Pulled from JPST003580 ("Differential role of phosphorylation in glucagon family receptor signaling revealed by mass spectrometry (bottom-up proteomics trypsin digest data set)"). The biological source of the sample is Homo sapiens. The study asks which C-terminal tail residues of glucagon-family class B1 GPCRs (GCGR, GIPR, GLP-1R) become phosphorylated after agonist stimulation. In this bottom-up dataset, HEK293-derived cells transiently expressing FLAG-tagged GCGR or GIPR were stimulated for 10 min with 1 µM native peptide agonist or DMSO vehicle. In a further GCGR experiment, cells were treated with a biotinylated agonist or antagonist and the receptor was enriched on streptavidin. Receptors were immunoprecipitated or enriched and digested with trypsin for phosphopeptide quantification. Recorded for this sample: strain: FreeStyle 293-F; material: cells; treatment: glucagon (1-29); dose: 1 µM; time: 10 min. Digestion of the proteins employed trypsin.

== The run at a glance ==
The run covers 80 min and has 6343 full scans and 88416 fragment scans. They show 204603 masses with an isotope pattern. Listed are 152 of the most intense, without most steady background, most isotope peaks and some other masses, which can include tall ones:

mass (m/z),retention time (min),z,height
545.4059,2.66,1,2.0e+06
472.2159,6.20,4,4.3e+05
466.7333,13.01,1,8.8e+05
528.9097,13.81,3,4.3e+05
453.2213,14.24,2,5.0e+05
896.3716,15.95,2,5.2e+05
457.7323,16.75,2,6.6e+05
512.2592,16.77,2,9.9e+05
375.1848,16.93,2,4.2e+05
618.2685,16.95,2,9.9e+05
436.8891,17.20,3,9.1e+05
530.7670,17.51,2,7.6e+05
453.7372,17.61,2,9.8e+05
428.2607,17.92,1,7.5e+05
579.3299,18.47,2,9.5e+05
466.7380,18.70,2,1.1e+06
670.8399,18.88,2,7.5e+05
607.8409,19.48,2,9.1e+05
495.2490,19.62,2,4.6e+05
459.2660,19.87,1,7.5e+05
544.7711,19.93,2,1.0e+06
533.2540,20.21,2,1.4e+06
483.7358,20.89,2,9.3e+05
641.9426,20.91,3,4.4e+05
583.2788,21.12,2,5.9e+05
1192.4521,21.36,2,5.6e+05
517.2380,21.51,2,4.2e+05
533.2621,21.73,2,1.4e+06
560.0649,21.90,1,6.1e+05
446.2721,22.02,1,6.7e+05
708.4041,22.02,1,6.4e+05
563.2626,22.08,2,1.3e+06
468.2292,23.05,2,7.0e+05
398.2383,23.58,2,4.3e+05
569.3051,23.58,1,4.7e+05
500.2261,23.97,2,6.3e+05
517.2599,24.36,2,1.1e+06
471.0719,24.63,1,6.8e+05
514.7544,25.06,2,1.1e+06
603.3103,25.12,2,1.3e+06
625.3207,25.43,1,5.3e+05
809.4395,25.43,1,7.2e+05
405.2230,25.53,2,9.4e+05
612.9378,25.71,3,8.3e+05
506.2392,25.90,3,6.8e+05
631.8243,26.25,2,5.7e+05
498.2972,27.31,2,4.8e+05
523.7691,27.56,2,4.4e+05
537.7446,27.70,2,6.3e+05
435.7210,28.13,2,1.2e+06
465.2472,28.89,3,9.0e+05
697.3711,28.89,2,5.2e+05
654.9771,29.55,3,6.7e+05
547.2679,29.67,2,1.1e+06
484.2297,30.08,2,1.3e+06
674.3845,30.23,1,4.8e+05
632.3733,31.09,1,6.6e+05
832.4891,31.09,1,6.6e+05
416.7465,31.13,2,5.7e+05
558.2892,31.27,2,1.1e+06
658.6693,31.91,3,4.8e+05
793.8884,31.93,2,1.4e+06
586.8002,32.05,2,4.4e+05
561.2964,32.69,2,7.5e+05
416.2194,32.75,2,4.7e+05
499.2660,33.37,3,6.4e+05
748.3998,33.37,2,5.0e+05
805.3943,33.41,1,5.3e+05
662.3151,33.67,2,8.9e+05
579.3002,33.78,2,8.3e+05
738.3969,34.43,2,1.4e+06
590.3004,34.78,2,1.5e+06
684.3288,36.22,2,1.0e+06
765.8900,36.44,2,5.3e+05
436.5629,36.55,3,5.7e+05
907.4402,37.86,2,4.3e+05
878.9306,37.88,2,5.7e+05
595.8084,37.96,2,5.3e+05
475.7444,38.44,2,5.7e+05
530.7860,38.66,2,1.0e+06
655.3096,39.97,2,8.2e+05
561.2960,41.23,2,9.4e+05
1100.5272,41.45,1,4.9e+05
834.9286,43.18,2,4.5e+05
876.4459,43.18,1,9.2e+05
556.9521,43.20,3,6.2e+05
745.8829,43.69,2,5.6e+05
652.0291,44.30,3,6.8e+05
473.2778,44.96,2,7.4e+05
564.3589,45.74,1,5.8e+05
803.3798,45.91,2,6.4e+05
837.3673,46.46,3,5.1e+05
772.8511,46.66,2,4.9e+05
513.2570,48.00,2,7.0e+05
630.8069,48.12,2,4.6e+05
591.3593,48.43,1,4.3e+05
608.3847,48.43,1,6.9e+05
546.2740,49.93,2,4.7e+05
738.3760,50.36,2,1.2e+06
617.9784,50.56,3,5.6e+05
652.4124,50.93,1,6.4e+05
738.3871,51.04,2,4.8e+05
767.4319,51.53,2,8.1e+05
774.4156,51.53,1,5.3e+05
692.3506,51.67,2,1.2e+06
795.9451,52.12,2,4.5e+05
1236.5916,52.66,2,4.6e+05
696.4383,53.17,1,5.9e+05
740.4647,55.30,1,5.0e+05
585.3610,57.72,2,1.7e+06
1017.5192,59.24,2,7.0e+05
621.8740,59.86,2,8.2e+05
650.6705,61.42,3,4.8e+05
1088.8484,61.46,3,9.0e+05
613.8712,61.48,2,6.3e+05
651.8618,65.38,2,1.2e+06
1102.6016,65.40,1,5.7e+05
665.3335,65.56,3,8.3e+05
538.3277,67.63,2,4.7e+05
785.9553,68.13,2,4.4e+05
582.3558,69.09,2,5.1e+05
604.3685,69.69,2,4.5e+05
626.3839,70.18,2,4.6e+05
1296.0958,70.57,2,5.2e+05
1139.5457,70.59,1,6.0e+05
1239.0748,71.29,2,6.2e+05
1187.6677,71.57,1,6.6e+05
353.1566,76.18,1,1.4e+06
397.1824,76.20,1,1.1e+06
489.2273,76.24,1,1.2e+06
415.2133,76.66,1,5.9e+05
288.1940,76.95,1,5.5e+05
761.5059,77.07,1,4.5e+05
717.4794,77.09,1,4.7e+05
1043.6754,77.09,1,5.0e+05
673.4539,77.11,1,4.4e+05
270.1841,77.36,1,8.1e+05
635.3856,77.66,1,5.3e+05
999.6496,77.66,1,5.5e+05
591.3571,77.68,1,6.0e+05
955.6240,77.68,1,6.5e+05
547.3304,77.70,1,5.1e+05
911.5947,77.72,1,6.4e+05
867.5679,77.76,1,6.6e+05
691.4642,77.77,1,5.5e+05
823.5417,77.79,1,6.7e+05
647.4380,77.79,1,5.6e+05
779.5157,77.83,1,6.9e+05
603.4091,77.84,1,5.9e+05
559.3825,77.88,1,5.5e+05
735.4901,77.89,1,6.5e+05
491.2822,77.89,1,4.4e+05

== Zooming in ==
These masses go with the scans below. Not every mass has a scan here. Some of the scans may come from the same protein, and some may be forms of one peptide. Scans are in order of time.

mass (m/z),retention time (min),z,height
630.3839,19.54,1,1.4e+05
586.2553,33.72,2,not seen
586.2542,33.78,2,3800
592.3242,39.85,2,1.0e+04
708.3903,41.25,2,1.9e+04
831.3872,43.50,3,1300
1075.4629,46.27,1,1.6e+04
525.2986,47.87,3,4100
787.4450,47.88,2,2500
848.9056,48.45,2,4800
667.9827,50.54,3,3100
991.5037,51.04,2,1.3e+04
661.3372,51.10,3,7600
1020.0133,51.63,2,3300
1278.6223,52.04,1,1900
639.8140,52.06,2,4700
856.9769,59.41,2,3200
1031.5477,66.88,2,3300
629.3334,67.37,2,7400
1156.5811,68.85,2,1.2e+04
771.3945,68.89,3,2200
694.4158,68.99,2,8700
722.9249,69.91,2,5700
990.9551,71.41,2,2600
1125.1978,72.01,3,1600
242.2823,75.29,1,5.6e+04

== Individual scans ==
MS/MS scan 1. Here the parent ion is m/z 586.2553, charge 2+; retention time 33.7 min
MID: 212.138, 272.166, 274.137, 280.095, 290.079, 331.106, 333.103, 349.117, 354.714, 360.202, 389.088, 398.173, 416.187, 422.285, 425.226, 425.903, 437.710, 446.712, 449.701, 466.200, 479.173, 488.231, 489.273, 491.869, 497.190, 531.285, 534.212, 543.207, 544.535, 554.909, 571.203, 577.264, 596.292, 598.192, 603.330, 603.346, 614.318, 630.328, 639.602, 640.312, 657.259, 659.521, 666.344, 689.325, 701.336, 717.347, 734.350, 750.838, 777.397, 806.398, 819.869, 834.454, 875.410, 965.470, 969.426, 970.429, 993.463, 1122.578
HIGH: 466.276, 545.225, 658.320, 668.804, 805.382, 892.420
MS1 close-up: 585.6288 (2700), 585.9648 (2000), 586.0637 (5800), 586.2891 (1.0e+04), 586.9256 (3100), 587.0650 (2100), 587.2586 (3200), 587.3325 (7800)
What each peak is: 280.095: y(2) +TC(+57.02), 416.187: b(4), 545.225: b(5) +E, 658.320: b(6) +L, 805.382: b(7) +F, 892.420: b(8) +S, 446.712: b(8) 2+, 993.463: b(9) +T, 349.117: y(3)-H2O, 398.173: b(4)-H2O, 640.312: b(6)-H2O, 437.710: b(8)-H2O 2+, 488.231: b(9)-H2O 2+, 965.470: a(9)
Candidates:
* RGSDELFSTC(+57.02) - very strong, 99%
Protein: Polypyrimidine tract-binding protein 1 (PTBP1, P26599)

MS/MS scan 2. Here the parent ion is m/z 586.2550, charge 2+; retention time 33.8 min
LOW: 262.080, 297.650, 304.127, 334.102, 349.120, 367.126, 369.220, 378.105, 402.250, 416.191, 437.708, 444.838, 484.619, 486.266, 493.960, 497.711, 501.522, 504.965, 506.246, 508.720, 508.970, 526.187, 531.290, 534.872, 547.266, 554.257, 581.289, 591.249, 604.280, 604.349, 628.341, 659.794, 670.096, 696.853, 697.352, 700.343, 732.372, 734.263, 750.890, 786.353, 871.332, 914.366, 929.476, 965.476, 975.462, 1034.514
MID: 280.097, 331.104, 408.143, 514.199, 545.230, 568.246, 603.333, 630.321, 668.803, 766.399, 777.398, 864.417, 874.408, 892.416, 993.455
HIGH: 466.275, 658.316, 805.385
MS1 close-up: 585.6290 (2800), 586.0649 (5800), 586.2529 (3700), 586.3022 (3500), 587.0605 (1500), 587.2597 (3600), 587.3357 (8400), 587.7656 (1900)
Same precursor as scan 1 and at about the same time. The peaks in common include scan 1's b(4), b(5), b(6), b(7), b(8), b(9) and y(2).
What each peak is: 280.097: y(2) +TC(+57.02), 367.126: y(3) +S, 514.199: y(4) +F, 416.191: b(4), 545.230: b(5) +E, 658.316: b(6) +L, 805.385: b(7) +F, 892.416: b(8) +S, 993.455: b(9) +T, 349.120: y(3)-H2O, 874.408: b(8)-H2O, 437.708: b(8)-H2O 2+, 975.462: b(9)-H2O, 630.321: a(6), 864.417: a(8), 965.476: a(9)
Candidates:
* RGSDELFSTC(+57.02) - very strong, 99%
Protein: Polypyrimidine tract-binding protein 1 (PTBP1, P26599)

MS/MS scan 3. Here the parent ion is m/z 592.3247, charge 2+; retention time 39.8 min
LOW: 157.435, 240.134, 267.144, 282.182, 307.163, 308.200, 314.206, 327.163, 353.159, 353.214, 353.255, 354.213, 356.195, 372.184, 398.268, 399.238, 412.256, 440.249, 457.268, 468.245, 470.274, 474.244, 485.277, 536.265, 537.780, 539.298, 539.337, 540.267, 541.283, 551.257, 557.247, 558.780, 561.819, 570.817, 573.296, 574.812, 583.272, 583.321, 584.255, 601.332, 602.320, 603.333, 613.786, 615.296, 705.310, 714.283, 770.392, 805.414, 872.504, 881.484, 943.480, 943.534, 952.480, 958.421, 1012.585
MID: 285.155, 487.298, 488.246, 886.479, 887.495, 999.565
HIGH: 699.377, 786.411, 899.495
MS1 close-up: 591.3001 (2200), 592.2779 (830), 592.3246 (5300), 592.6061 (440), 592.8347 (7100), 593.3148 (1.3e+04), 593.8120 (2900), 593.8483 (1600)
What each peak is: 487.298: y(4), 602.320: y(5) +D, 699.377: y(6) +P, 786.411: y(7) +S, 899.495: y(8) +L, 1012.585: y(9) +L, 285.155: b(3) +GNL, 485.277: b(5) +LS, 470.274: y(4)-NH3, 881.484: y(8)-H2O, 267.144: b(3)-H2O, 468.245: b(5)-NH3, 583.321: precursor-H2O 2+, 314.206: int LLS
Candidates:
* GNLLSPDNVVR - very strong, 99%
Protein: Importin-5 (IPO5, O00410)

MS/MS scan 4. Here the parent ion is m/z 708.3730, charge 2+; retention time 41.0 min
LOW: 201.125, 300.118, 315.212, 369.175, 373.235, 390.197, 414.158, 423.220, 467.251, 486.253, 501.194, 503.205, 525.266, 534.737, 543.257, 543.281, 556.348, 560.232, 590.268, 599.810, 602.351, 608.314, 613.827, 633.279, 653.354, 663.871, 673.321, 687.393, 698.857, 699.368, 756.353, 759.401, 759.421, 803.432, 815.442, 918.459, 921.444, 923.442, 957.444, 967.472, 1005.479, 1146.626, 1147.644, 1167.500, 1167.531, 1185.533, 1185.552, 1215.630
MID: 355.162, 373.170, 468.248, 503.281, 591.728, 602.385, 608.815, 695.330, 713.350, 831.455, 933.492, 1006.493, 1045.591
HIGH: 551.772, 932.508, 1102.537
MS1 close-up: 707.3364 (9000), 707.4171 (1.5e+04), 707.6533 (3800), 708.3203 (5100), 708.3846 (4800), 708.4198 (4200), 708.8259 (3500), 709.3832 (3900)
What each peak is: 390.197: y(3) +QDK, 503.281: y(4) +I, 602.351: y(5) +V, 803.432: y(7) +NS, 918.459: y(8) +D, 1005.479: y(9) +S, 1102.537: y(10) +P, 551.772: y(10) 2+, 1215.630: y(11) +L, 608.314: y(11) 2+, 201.125: b(2) +SL, 373.170: y(3)-NH3, 486.253: y(4)-NH3, 543.257: y(10)-NH3 2+, 599.810: y(11)-NH3 2+, 699.368: precursor-H2O 2+, 300.118: int PSD, 414.158: int PSDN, 501.194: int PSDNS
Candidates:
* SLLPSDNSVIQDK - very strong, 99%
Protein: Importin-11 (IPO11, Q9UI26)

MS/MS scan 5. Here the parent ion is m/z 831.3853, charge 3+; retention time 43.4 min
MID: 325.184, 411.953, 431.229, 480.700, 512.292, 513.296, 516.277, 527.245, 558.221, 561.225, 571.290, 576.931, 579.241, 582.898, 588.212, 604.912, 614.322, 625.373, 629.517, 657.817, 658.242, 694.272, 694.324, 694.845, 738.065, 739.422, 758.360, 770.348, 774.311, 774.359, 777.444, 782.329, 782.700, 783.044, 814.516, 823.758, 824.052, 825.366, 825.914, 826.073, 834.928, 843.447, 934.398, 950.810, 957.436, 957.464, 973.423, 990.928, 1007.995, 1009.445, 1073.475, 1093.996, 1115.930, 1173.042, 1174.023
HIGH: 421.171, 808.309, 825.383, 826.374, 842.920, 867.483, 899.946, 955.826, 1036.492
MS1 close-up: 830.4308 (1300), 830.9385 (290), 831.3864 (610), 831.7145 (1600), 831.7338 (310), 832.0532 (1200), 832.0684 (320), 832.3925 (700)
What each peak is: 512.292: y(4), 625.373: y(5) +I, 739.422: y(6) +N, 867.483: y(7) +Q, 842.920: y(15) 2+, 899.946: y(16) 2+ +N, 957.464: y(17) 2+ +D, 1007.995: y(18) 2+ +T, 1036.492: y(19) 2+ +G, 1093.996: y(20) 2+ +D, 1173.042: y(22) 2+ +GT, 421.171: b(4), 579.241: b(6) +GT, 694.272: b(7) +D, 808.309: b(8) +N, 571.290: y(9)-NH3 2+, 561.225: b(6)-H2O, 825.383: precursor-H2O 3+, 325.184: int NPL, 527.245: int PLSGGD
Candidates:
* FGTDGTDNPLSGGDQYQNITVHR - very strong, 99%
Protein: X-ray repair cross-complementing protein 5 (XRCC5, P13010)

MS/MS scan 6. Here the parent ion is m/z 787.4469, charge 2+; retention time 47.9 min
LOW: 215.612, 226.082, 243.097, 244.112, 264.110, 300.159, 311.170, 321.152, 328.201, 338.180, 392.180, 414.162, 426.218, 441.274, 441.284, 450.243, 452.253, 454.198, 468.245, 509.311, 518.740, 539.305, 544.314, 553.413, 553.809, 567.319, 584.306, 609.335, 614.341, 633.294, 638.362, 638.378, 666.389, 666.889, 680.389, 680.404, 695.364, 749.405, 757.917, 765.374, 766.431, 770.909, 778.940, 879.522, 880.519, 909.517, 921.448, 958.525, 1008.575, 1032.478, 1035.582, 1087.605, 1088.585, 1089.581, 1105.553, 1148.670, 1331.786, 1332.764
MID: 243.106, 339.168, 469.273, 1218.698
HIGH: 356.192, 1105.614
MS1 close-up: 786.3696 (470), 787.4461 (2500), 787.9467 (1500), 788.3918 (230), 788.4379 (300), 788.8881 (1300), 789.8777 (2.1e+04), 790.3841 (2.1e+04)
What each peak is: 426.218: y(3) +HNR, 539.305: y(4) +I, 638.378: y(5) +V, 766.431: y(6) +Q, 879.522: y(7) +L, 1008.575: y(8) +E, 1105.614: y(9) +P, 1218.698: y(10) +L, 1331.786: y(11) +L, 666.389: y(11) 2+, 243.106: b(2) +NQ, 356.192: b(3) +L, 469.273: b(4) +L, 695.364: b(6) +PE, 1035.582: b(9) +LQV, 1148.670: b(10) +I, 749.405: y(6)-NH3, 1087.605: y(9)-H2O, 1088.585: y(9)-NH3, 544.314: y(9)-H2O 2+, 226.082: b(2)-NH3, 338.180: b(3)-H2O, 339.168: b(3)-NH3, 452.253: b(4)-NH3, 328.201: a(3), 441.284: a(4), 778.940: precursor-NH3 2+, 468.245: int PELQ
Candidates:
* NQLLPELQVIHNR - very strong, 99%
Protein: Importin-11 (IPO11, Q9UI26)

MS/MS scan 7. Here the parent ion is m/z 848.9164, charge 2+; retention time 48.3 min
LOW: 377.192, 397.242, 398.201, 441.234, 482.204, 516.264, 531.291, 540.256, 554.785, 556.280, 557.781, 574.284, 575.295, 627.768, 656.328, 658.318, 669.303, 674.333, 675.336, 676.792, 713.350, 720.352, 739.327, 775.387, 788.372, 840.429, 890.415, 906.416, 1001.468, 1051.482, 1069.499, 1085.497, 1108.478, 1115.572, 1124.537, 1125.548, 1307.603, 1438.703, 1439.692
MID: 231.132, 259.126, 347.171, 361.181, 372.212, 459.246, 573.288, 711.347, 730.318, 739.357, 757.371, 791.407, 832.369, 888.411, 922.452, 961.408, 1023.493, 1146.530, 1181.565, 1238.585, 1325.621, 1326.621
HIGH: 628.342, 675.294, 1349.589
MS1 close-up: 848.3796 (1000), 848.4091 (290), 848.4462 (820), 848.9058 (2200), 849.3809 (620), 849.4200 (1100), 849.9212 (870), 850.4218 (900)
What each peak is: 459.246: y(3) +FHR, 516.264: y(4) +G, 573.288: y(5) +G, 791.407: y(7) +FA, 720.352: b(6), 906.416: b(7) +W, 1124.537: b(9) +FA, 1181.565: b(10) +G, 1238.585: b(11) +G, 441.234: y(3)-H2O, 556.280: b(5)-NH3, 888.411: b(7)-H2O
Candidates:
* AIMRTM(+15.99)WFAGGFHR - moderate, 70%
* AIM(+15.99)RTMWFAGGFHR - very weak, 20%
These differ only in where the modification sits.
Protein: Lysophosphatidylcholine acyltransferase 1 (LPCAT1, Q8NF37)
Looks chimeric with: FAQPGSFEYEYAMR, charge 2, m/z 848.38; its peaks: 347.171: b(3), 540.256: y(4), 669.303: y(5), 832.369: y(6), 961.408: y(7), 1108.478: y(8), 1349.589: y(11)

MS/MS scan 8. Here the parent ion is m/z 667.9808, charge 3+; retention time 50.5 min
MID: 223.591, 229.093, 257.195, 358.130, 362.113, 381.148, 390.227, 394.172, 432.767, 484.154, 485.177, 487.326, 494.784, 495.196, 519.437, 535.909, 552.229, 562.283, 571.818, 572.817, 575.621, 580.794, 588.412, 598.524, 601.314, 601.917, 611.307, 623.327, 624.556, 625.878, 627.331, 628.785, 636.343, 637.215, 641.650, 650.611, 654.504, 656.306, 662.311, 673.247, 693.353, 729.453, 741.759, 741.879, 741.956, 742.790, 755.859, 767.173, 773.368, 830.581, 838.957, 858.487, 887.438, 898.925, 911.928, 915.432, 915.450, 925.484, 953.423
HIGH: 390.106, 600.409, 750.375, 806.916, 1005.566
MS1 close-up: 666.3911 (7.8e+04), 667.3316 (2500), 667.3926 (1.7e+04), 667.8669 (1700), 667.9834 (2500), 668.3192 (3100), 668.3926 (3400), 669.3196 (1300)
What each peak is: 487.326: y(5), 600.409: y(6) +L, 729.453: y(7) +E, 858.487: y(8) +E, 1005.566: y(9) +F, 571.818: y(10) 2+ +H, 636.343: y(11) 2+ +E, 693.353: y(12) 2+ +N, 750.375: y(13) 2+ +N, 806.916: y(14) 2+ +L, 915.450: y(16) 2+ +GC(+57.02), 390.106: b(4), 627.331: y(11)-H2O 2+, 741.879: y(13)-NH3 2+, 485.177: b(5)-H2O, 362.113: a(4), 662.311: precursor-NH3 3+, 229.093: int NN, 495.196: int NNEH
Candidates:
* GDGC(+57.02)LNNEHFEELGGILK - very strong, 99%
Protein: Importin-5 (IPO5, O00410)

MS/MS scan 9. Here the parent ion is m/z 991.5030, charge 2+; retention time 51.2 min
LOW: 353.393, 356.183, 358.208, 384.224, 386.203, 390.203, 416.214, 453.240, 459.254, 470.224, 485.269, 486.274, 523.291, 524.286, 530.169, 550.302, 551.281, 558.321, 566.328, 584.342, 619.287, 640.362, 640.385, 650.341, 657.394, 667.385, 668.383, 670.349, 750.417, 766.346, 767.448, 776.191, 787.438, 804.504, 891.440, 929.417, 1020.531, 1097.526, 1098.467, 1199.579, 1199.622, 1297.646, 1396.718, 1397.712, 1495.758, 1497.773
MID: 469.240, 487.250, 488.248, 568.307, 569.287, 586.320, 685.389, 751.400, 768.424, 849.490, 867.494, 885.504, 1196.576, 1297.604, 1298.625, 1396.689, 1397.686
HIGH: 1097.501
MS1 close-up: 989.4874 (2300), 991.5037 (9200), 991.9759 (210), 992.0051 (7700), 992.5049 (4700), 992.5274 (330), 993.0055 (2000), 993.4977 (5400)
What each peak is: 390.203: y(3) +SQR, 619.287: y(5) +ND, 766.346: y(6) +F, 929.417: y(7) +Y, 1097.501: y(9) +PA, 1196.576: y(10) +V, 1297.604: y(11) +T, 1396.689: y(12) +V, 1495.758: y(13) +V, 891.440: y(16) 2+ +TNA, 416.214: b(4), 487.250: b(5) +A, 586.320: b(6) +V, 685.389: b(7) +V, 885.504: b(9) +TV, 469.240: b(5)-H2O, 470.224: b(5)-NH3, 568.307: b(6)-H2O, 569.287: b(6)-NH3, 667.385: b(7)-H2O, 768.424: b(8)-H2O, 867.494: b(9)-H2O, 1199.622: b(12)-NH3, 459.254: a(5), 558.321: a(6), 657.394: a(7), 384.224: int NAVV, 386.203: int VTNA, 1397.686: y(12) 13C
Candidates:
* TVTNAVVTVPAYFNDSQR - very strong, 99%
Protein: Heat shock cognate 71 kDa protein (HSPA8, P11142)

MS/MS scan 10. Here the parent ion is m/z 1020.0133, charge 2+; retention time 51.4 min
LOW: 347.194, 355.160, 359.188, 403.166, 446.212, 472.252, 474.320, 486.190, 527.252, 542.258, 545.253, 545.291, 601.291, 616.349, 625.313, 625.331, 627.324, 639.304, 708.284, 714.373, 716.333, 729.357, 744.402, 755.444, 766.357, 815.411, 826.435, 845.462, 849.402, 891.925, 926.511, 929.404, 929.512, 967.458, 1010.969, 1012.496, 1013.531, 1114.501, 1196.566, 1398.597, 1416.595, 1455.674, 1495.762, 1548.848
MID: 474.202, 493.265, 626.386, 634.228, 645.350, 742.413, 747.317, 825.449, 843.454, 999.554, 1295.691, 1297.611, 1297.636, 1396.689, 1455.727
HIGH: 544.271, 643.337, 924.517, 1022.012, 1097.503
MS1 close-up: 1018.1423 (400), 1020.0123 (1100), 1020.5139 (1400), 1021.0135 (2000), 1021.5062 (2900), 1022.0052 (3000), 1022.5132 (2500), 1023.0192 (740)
What each peak is: 766.357: y(6), 929.404: y(7) +Y, 1097.503: y(9) +PA, 1196.566: y(10) +V, 1297.611: y(11) +T, 1396.689: y(12) +V, 1495.762: y(13) +V, 359.188: b(3) +(+57.02)-TVT, 544.271: b(5) +NA, 643.337: b(6) +V, 742.413: b(7) +V, 843.454: b(8) +T, 527.252: b(5)-NH3, 625.331: b(6)-H2O, 825.449: b(8)-H2O, 826.435: b(8)-NH3, 924.517: b(9)-H2O
Candidates:
* (+57.02)-TVTNAVVTVPAYFNDSQR - very weak, 35%
Protein: Heat shock cognate 71 kDa protein (HSPA8, P11142), if the peptide is right

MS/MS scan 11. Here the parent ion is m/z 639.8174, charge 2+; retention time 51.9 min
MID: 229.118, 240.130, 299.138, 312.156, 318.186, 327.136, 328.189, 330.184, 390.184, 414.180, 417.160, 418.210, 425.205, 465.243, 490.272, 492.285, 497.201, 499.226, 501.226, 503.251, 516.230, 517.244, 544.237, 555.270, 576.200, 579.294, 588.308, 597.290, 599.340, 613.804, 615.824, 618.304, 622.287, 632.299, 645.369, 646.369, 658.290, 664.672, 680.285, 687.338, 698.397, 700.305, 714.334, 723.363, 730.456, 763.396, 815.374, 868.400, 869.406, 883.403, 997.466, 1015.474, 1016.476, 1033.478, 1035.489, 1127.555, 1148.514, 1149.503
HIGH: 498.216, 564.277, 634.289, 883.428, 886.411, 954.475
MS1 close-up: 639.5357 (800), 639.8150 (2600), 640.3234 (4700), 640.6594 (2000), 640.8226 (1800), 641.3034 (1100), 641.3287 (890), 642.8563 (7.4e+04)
What each peak is: 763.396: y(7), 229.118: b(2) +VE, 516.230: b(5) +GTE, 714.334: b(7) +PT, 815.374: b(8) +T, 886.411: b(9) +A, 1033.478: b(10) +F, 498.216: b(5)-H2O, 868.400: b(9)-H2O, 1015.474: b(10)-H2O
Candidates:
* VEGTEPTTAFNL - very strong, 99%
Protein: Nucleolin (NCL, P19338)

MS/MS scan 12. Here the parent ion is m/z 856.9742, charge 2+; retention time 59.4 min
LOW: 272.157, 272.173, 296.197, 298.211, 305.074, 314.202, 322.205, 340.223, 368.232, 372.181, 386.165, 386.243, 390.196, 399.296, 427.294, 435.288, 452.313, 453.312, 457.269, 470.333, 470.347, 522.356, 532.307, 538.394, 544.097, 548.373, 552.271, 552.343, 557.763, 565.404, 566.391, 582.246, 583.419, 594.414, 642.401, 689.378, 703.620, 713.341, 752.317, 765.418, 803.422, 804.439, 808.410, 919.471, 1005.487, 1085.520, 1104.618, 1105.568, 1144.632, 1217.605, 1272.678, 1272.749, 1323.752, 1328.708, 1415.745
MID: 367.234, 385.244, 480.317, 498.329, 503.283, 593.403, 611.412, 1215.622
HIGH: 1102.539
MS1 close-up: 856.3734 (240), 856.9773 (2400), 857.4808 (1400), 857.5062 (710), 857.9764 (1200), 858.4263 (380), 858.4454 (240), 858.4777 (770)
Relative to scan 4, the neutral mass is about 297.20 Da heavier. Recurring here: that scan's y(3), y(4), y(7), y(9), y(10) and y(11). Shifted by that mass: scan 4's b(2) to 498.329 (b(5) here).
What each peak is: 390.196: y(3) +QDK, 503.283: y(4) +I, 689.378: y(6) +SV, 803.422: y(7) +N, 1005.487: y(9) +SD, 1102.539: y(10) +P, 1215.622: y(11) +L, 1328.708: y(12) +L, 1415.745: y(13) +S, 298.211: b(3) +ALL, 385.244: b(4) +S, 498.329: b(5) +L, 611.412: b(6) +L, 1323.752: b(13), 1085.520: y(10)-NH3, 367.234: b(4)-H2O, 480.317: b(5)-H2O, 593.403: b(6)-H2O, 470.333: a(5), 583.419: a(6), 427.294: int LLSL
Candidates:
* ALLSLLPSDNSVIQDK - very strong, 99%
Protein: Importin-11 (IPO11, Q9UI26)

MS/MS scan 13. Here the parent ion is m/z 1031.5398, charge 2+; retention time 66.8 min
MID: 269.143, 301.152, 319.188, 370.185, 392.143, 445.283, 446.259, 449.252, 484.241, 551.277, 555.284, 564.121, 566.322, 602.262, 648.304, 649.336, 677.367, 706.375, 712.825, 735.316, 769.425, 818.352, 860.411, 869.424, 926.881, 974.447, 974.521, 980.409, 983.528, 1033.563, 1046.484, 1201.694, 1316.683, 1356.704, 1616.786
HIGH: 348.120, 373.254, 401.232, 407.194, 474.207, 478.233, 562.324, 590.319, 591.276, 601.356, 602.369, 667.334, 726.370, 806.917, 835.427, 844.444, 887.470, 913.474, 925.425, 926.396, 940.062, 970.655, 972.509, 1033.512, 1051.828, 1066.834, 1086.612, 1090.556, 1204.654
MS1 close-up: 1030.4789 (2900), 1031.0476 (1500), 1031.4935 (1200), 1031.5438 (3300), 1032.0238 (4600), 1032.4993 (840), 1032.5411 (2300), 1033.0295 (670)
What each peak is: 373.254: y(3) +VVR, 601.356: y(5) +DL, 844.444: y(7) +DQ, 972.509: y(8) +Q, 590.319: b(5), 1090.556: b(9), 562.324: a(5)
Candidates:
* LYEAIC(+57.02)NLLQDQDLVVR - very weak, 25%
Protein: Importin-11 (IPO11, Q9UI26), if the peptide is right

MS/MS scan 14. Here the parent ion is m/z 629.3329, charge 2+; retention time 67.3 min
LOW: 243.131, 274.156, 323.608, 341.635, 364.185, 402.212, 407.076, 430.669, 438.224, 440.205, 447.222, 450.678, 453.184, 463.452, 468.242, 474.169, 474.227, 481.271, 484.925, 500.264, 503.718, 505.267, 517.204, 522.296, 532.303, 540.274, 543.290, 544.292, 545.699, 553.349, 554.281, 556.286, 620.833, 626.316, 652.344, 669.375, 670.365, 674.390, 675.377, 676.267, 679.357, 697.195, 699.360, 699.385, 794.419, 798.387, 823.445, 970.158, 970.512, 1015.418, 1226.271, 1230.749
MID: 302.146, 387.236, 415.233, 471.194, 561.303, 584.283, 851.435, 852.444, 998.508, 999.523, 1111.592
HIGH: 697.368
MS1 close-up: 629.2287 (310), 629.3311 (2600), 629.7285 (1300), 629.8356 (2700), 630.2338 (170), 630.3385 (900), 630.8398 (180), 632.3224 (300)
What each peak is: 561.303: y(5), 674.390: y(6) +L, 471.194: b(4), 584.283: b(5) +L, 697.368: b(6) +L, 794.419: b(7) +P, 851.435: b(8) +G, 998.508: b(9) +F, 1111.592: b(10) +L, 243.131: y(2)-NH3, 447.222: y(4)-NH3, 453.184: b(4)-H2O, 679.357: b(6)-H2O, 556.286: a(5), 669.375: a(6), 823.445: a(8), 970.512: a(9), 415.233: int LPGF, 852.444: b(8) 13C
Candidates:
* HFADLLPGFLQ - very strong, 99%
Protein: Importin-5 (IPO5, O00410)

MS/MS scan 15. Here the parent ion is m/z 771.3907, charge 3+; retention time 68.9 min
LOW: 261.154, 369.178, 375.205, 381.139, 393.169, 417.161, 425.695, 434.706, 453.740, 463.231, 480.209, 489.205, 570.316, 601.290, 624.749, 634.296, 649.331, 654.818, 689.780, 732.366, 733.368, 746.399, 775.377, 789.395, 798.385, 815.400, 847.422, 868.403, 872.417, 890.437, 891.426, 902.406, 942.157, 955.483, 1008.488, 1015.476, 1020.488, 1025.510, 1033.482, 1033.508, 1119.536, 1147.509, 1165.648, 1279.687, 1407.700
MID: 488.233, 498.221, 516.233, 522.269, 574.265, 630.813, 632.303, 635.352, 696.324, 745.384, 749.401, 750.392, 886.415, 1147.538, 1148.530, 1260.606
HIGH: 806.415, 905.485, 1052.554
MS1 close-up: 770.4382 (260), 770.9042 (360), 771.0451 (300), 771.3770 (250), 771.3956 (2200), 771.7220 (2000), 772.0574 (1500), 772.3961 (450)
Relative to scan 11, the neutral mass is about 1033.53 Da heavier. The peaks in common include scan 11's b(5), b(9) and b(10).
What each peak is: 261.154: y(2) +NK, 522.269: y(4) +NF, 635.352: y(5) +L, 749.401: y(6) +N, 375.205: y(6) 2+, 806.415: y(7) +G, 905.485: y(8) +V, 1052.554: y(9) +F, 1165.648: y(10) +L, 1279.687: y(11) +N, 516.233: b(5), 886.415: b(9), 1033.482: b(10) +F, 1147.538: b(11) +N, 1260.606: b(12) +L, 1407.700: b(13) +F, 732.366: y(6)-NH3, 789.395: y(7)-NH3, 1033.508: y(19)-H2O 2+, 369.178: b(4)-H2O, 498.221: b(5)-H2O, 696.324: b(7)-H2O, 868.403: b(9)-H2O, 1015.476: b(10)-H2O, 488.233: a(5), 1119.536: a(11), 417.161: int EGTE, 632.303: int PTTAFN
Candidates:
* VEGTEPTTAFNLFVGNLNFNK - very strong, 99%
Protein: Nucleolin (NCL, P19338)

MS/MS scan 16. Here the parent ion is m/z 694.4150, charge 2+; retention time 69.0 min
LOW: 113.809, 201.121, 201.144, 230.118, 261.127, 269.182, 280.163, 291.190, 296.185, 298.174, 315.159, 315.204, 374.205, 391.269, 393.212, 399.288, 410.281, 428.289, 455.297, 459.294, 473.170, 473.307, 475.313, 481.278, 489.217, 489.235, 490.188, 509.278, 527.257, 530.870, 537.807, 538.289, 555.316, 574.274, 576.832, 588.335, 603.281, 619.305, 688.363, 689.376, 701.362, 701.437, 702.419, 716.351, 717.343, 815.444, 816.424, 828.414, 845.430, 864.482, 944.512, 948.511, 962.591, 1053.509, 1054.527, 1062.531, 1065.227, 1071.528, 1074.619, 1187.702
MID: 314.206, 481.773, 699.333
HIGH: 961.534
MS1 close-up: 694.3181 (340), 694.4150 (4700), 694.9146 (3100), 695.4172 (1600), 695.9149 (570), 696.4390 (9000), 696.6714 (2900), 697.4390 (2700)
What each peak is: 473.307: y(4), 588.335: y(5) +D, 864.482: y(7) +YL, 961.534: y(8) +P, 1074.619: y(9) +I, 537.807: y(9) 2+, 1187.702: y(10) +L, 201.121: b(2) +SL, 314.206: b(3) +L, 455.297: y(4)-H2O, 944.512: y(8)-NH3, 374.205: int IPY, 489.235: int PYLD, 603.281: int PYLDN
Candidates:
* SLLIPYLDNLVK - very strong, 99%
Protein: Importin-5 (IPO5, O00410)

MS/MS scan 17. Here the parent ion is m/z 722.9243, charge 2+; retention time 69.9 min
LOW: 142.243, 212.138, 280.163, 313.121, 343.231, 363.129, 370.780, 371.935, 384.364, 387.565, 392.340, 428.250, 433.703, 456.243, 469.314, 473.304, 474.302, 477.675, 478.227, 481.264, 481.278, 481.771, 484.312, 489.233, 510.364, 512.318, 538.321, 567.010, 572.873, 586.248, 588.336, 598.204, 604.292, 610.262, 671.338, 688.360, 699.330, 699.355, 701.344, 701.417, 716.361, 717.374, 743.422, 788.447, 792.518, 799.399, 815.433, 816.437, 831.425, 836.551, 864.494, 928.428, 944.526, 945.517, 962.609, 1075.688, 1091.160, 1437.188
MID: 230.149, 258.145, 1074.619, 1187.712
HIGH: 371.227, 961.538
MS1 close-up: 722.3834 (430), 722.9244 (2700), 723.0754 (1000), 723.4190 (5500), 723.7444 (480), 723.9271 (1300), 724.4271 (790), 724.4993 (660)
Compared with scan 16, this peptide measures about 57.02 Da heavier. Recurring here: scan 16's y(4), y(5), y(7), y(8), y(9) and y(10). Moved by the same mass: scan 16's b(2) to 258.145, b(3) to 371.227.
What each peak is: 473.304: y(4), 588.336: y(5) +D, 701.417: y(6) +L, 864.494: y(7) +Y, 961.538: y(8) +P, 481.278: y(8) 2+, 1074.619: y(9) +I, 1187.712: y(10) +L, 258.145: b(2) +(+57.02)-SL, 371.227: b(3) +L, 484.312: b(4) +I, 944.526: y(8)-NH3, 230.149: a(2), 343.231: a(3), 456.243: int LDNL, 489.233: int PYLD, 716.361: int PYLDNL
Candidates:
* (+57.02)-SLLIPYLDNLVK - moderate, 70%
Protein: Importin-5 (IPO5, O00410), if the peptide is right

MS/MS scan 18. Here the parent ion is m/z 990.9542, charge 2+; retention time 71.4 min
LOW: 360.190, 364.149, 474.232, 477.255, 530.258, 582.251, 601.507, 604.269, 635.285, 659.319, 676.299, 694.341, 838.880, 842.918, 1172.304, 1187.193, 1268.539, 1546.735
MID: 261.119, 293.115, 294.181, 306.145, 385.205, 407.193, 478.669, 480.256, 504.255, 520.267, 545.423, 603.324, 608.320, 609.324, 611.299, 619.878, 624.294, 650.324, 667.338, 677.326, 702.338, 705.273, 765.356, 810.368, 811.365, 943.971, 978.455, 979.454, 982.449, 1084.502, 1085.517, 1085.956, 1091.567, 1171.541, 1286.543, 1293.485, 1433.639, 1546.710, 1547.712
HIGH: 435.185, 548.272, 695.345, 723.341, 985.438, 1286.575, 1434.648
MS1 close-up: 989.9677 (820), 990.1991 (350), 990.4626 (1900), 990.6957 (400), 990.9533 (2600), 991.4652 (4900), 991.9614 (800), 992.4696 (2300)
What each peak is: 294.181: y(2) +FK, 480.256: y(3) +W, 608.320: y(4) +Q, 723.341: y(5) +D, 985.438: y(7) +DF, 1084.502: y(8) +V, 1171.541: y(9) +S, 1286.575: y(10) +D, 1433.639: y(11) +F, 1546.710: y(12) +L, 306.145: b(3) +AAY, 435.185: b(4) +E, 548.272: b(5) +L, 695.345: b(6) +F, 810.368: b(7) +D, 1268.539: y(10)-H2O, 635.285: y(10)-NH3 2+, 765.356: y(12)-NH3 2+, 530.258: b(5)-H2O, 677.326: b(6)-H2O, 978.455: b(9)-H2O, 407.193: a(4), 982.449: precursor-NH3 2+, 293.115: int YE, 364.149: int AYE, 1434.648: y(11) 13C, 1547.712: y(12) 13C
Candidates:
* AAYELFDSVDFDQWFK - very strong, 99%
Protein: Importin-11 (IPO11, Q9UI26)

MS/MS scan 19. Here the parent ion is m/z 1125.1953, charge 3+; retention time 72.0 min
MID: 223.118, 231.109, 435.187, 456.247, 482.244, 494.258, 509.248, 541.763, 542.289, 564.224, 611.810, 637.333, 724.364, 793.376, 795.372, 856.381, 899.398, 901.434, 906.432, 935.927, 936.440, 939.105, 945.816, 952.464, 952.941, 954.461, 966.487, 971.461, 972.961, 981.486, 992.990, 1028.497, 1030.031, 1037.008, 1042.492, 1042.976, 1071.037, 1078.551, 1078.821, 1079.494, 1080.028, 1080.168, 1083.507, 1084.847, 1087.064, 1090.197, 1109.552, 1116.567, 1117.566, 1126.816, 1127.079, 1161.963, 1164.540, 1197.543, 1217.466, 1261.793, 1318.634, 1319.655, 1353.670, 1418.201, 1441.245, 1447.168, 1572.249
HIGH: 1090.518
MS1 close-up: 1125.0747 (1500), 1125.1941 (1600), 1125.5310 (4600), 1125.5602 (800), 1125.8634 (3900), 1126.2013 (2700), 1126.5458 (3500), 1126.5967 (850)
What each peak is: 482.244: y(3) +FM(+57.02)K, 435.187: b(4), 564.224: b(5) +E, 906.432: b(16) 2+, 1083.507: y(17)-H2O 2+, 971.461: b(17)-NH3 2+
Candidates:
* ASFEEASNQLINHIEQFLDTNETPYFM(+57.02)K - very weak, 35%
Protein: X-ray repair cross-complementing protein 5 (XRCC5, P13010), if the peptide is right

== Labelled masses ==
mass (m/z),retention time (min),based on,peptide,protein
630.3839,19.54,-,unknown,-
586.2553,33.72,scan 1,RGSDELFSTC(+57.02),PTBP1
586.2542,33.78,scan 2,RGSDELFSTC(+57.02),PTBP1
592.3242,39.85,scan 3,GNLLSPDNVVR,IPO5
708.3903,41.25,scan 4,SLLPSDNSVIQDK,IPO11
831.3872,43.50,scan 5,FGTDGTDNPLSGGDQYQNITVHR,XRCC5
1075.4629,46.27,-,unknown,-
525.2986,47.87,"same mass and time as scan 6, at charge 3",NQLLPELQVIHNR,IPO11
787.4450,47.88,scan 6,NQLLPELQVIHNR,IPO11
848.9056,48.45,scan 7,AIMRTM(+15.99)WFAGGFHR (site uncertain),LPCAT1
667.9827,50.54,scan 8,GDGC(+57.02)LNNEHFEELGGILK,IPO5
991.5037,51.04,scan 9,TVTNAVVTVPAYFNDSQR,HSPA8
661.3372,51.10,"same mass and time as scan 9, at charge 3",TVTNAVVTVPAYFNDSQR,HSPA8
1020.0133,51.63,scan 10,(+57.02)-TVTNAVVTVPAYFNDSQR (only a guess),"HSPA8, if the peptide is right"
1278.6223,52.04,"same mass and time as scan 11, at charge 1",VEGTEPTTAFNL,NCL
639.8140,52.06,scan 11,VEGTEPTTAFNL,NCL
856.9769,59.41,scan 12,ALLSLLPSDNSVIQDK,IPO11
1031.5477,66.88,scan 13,LYEAIC(+57.02)NLLQDQDLVVR (only a guess),"IPO11, if the peptide is right"
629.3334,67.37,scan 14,HFADLLPGFLQ,IPO5
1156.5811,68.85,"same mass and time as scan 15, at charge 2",VEGTEPTTAFNLFVGNLNFNK,NCL
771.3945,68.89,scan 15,VEGTEPTTAFNLFVGNLNFNK,NCL
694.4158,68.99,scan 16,SLLIPYLDNLVK,IPO5
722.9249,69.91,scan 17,(+57.02)-SLLIPYLDNLVK (uncertain),"IPO5, if the peptide is right"
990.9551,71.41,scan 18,AAYELFDSVDFDQWFK,IPO11
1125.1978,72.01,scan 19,ASFEEASNQLINHIEQFLDTNETPYFM(+57.02)K (only a guess),"XRCC5, if the peptide is right"
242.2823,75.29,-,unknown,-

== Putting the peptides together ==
- Scans 3, 8, 14 and 16: 4 peptides of Importin-5 (IPO5, O00410). These scans cover residues 16-26, 213-223, 476-487 and 781-798 of its 1097 residues. Scan 17 may belong here too.
- Scans 4, 6, 12 and 18: 4 peptides of Importin-11 (IPO11, Q9UI26). These scans cover residues 460-488 and 851-866 of its 975 residues. Scan 13 may belong here too.
- Scans 11 and 15: 2 peptides of Nucleolin (NCL, P19338). These scans cover residues 298-318 of its 710 residues.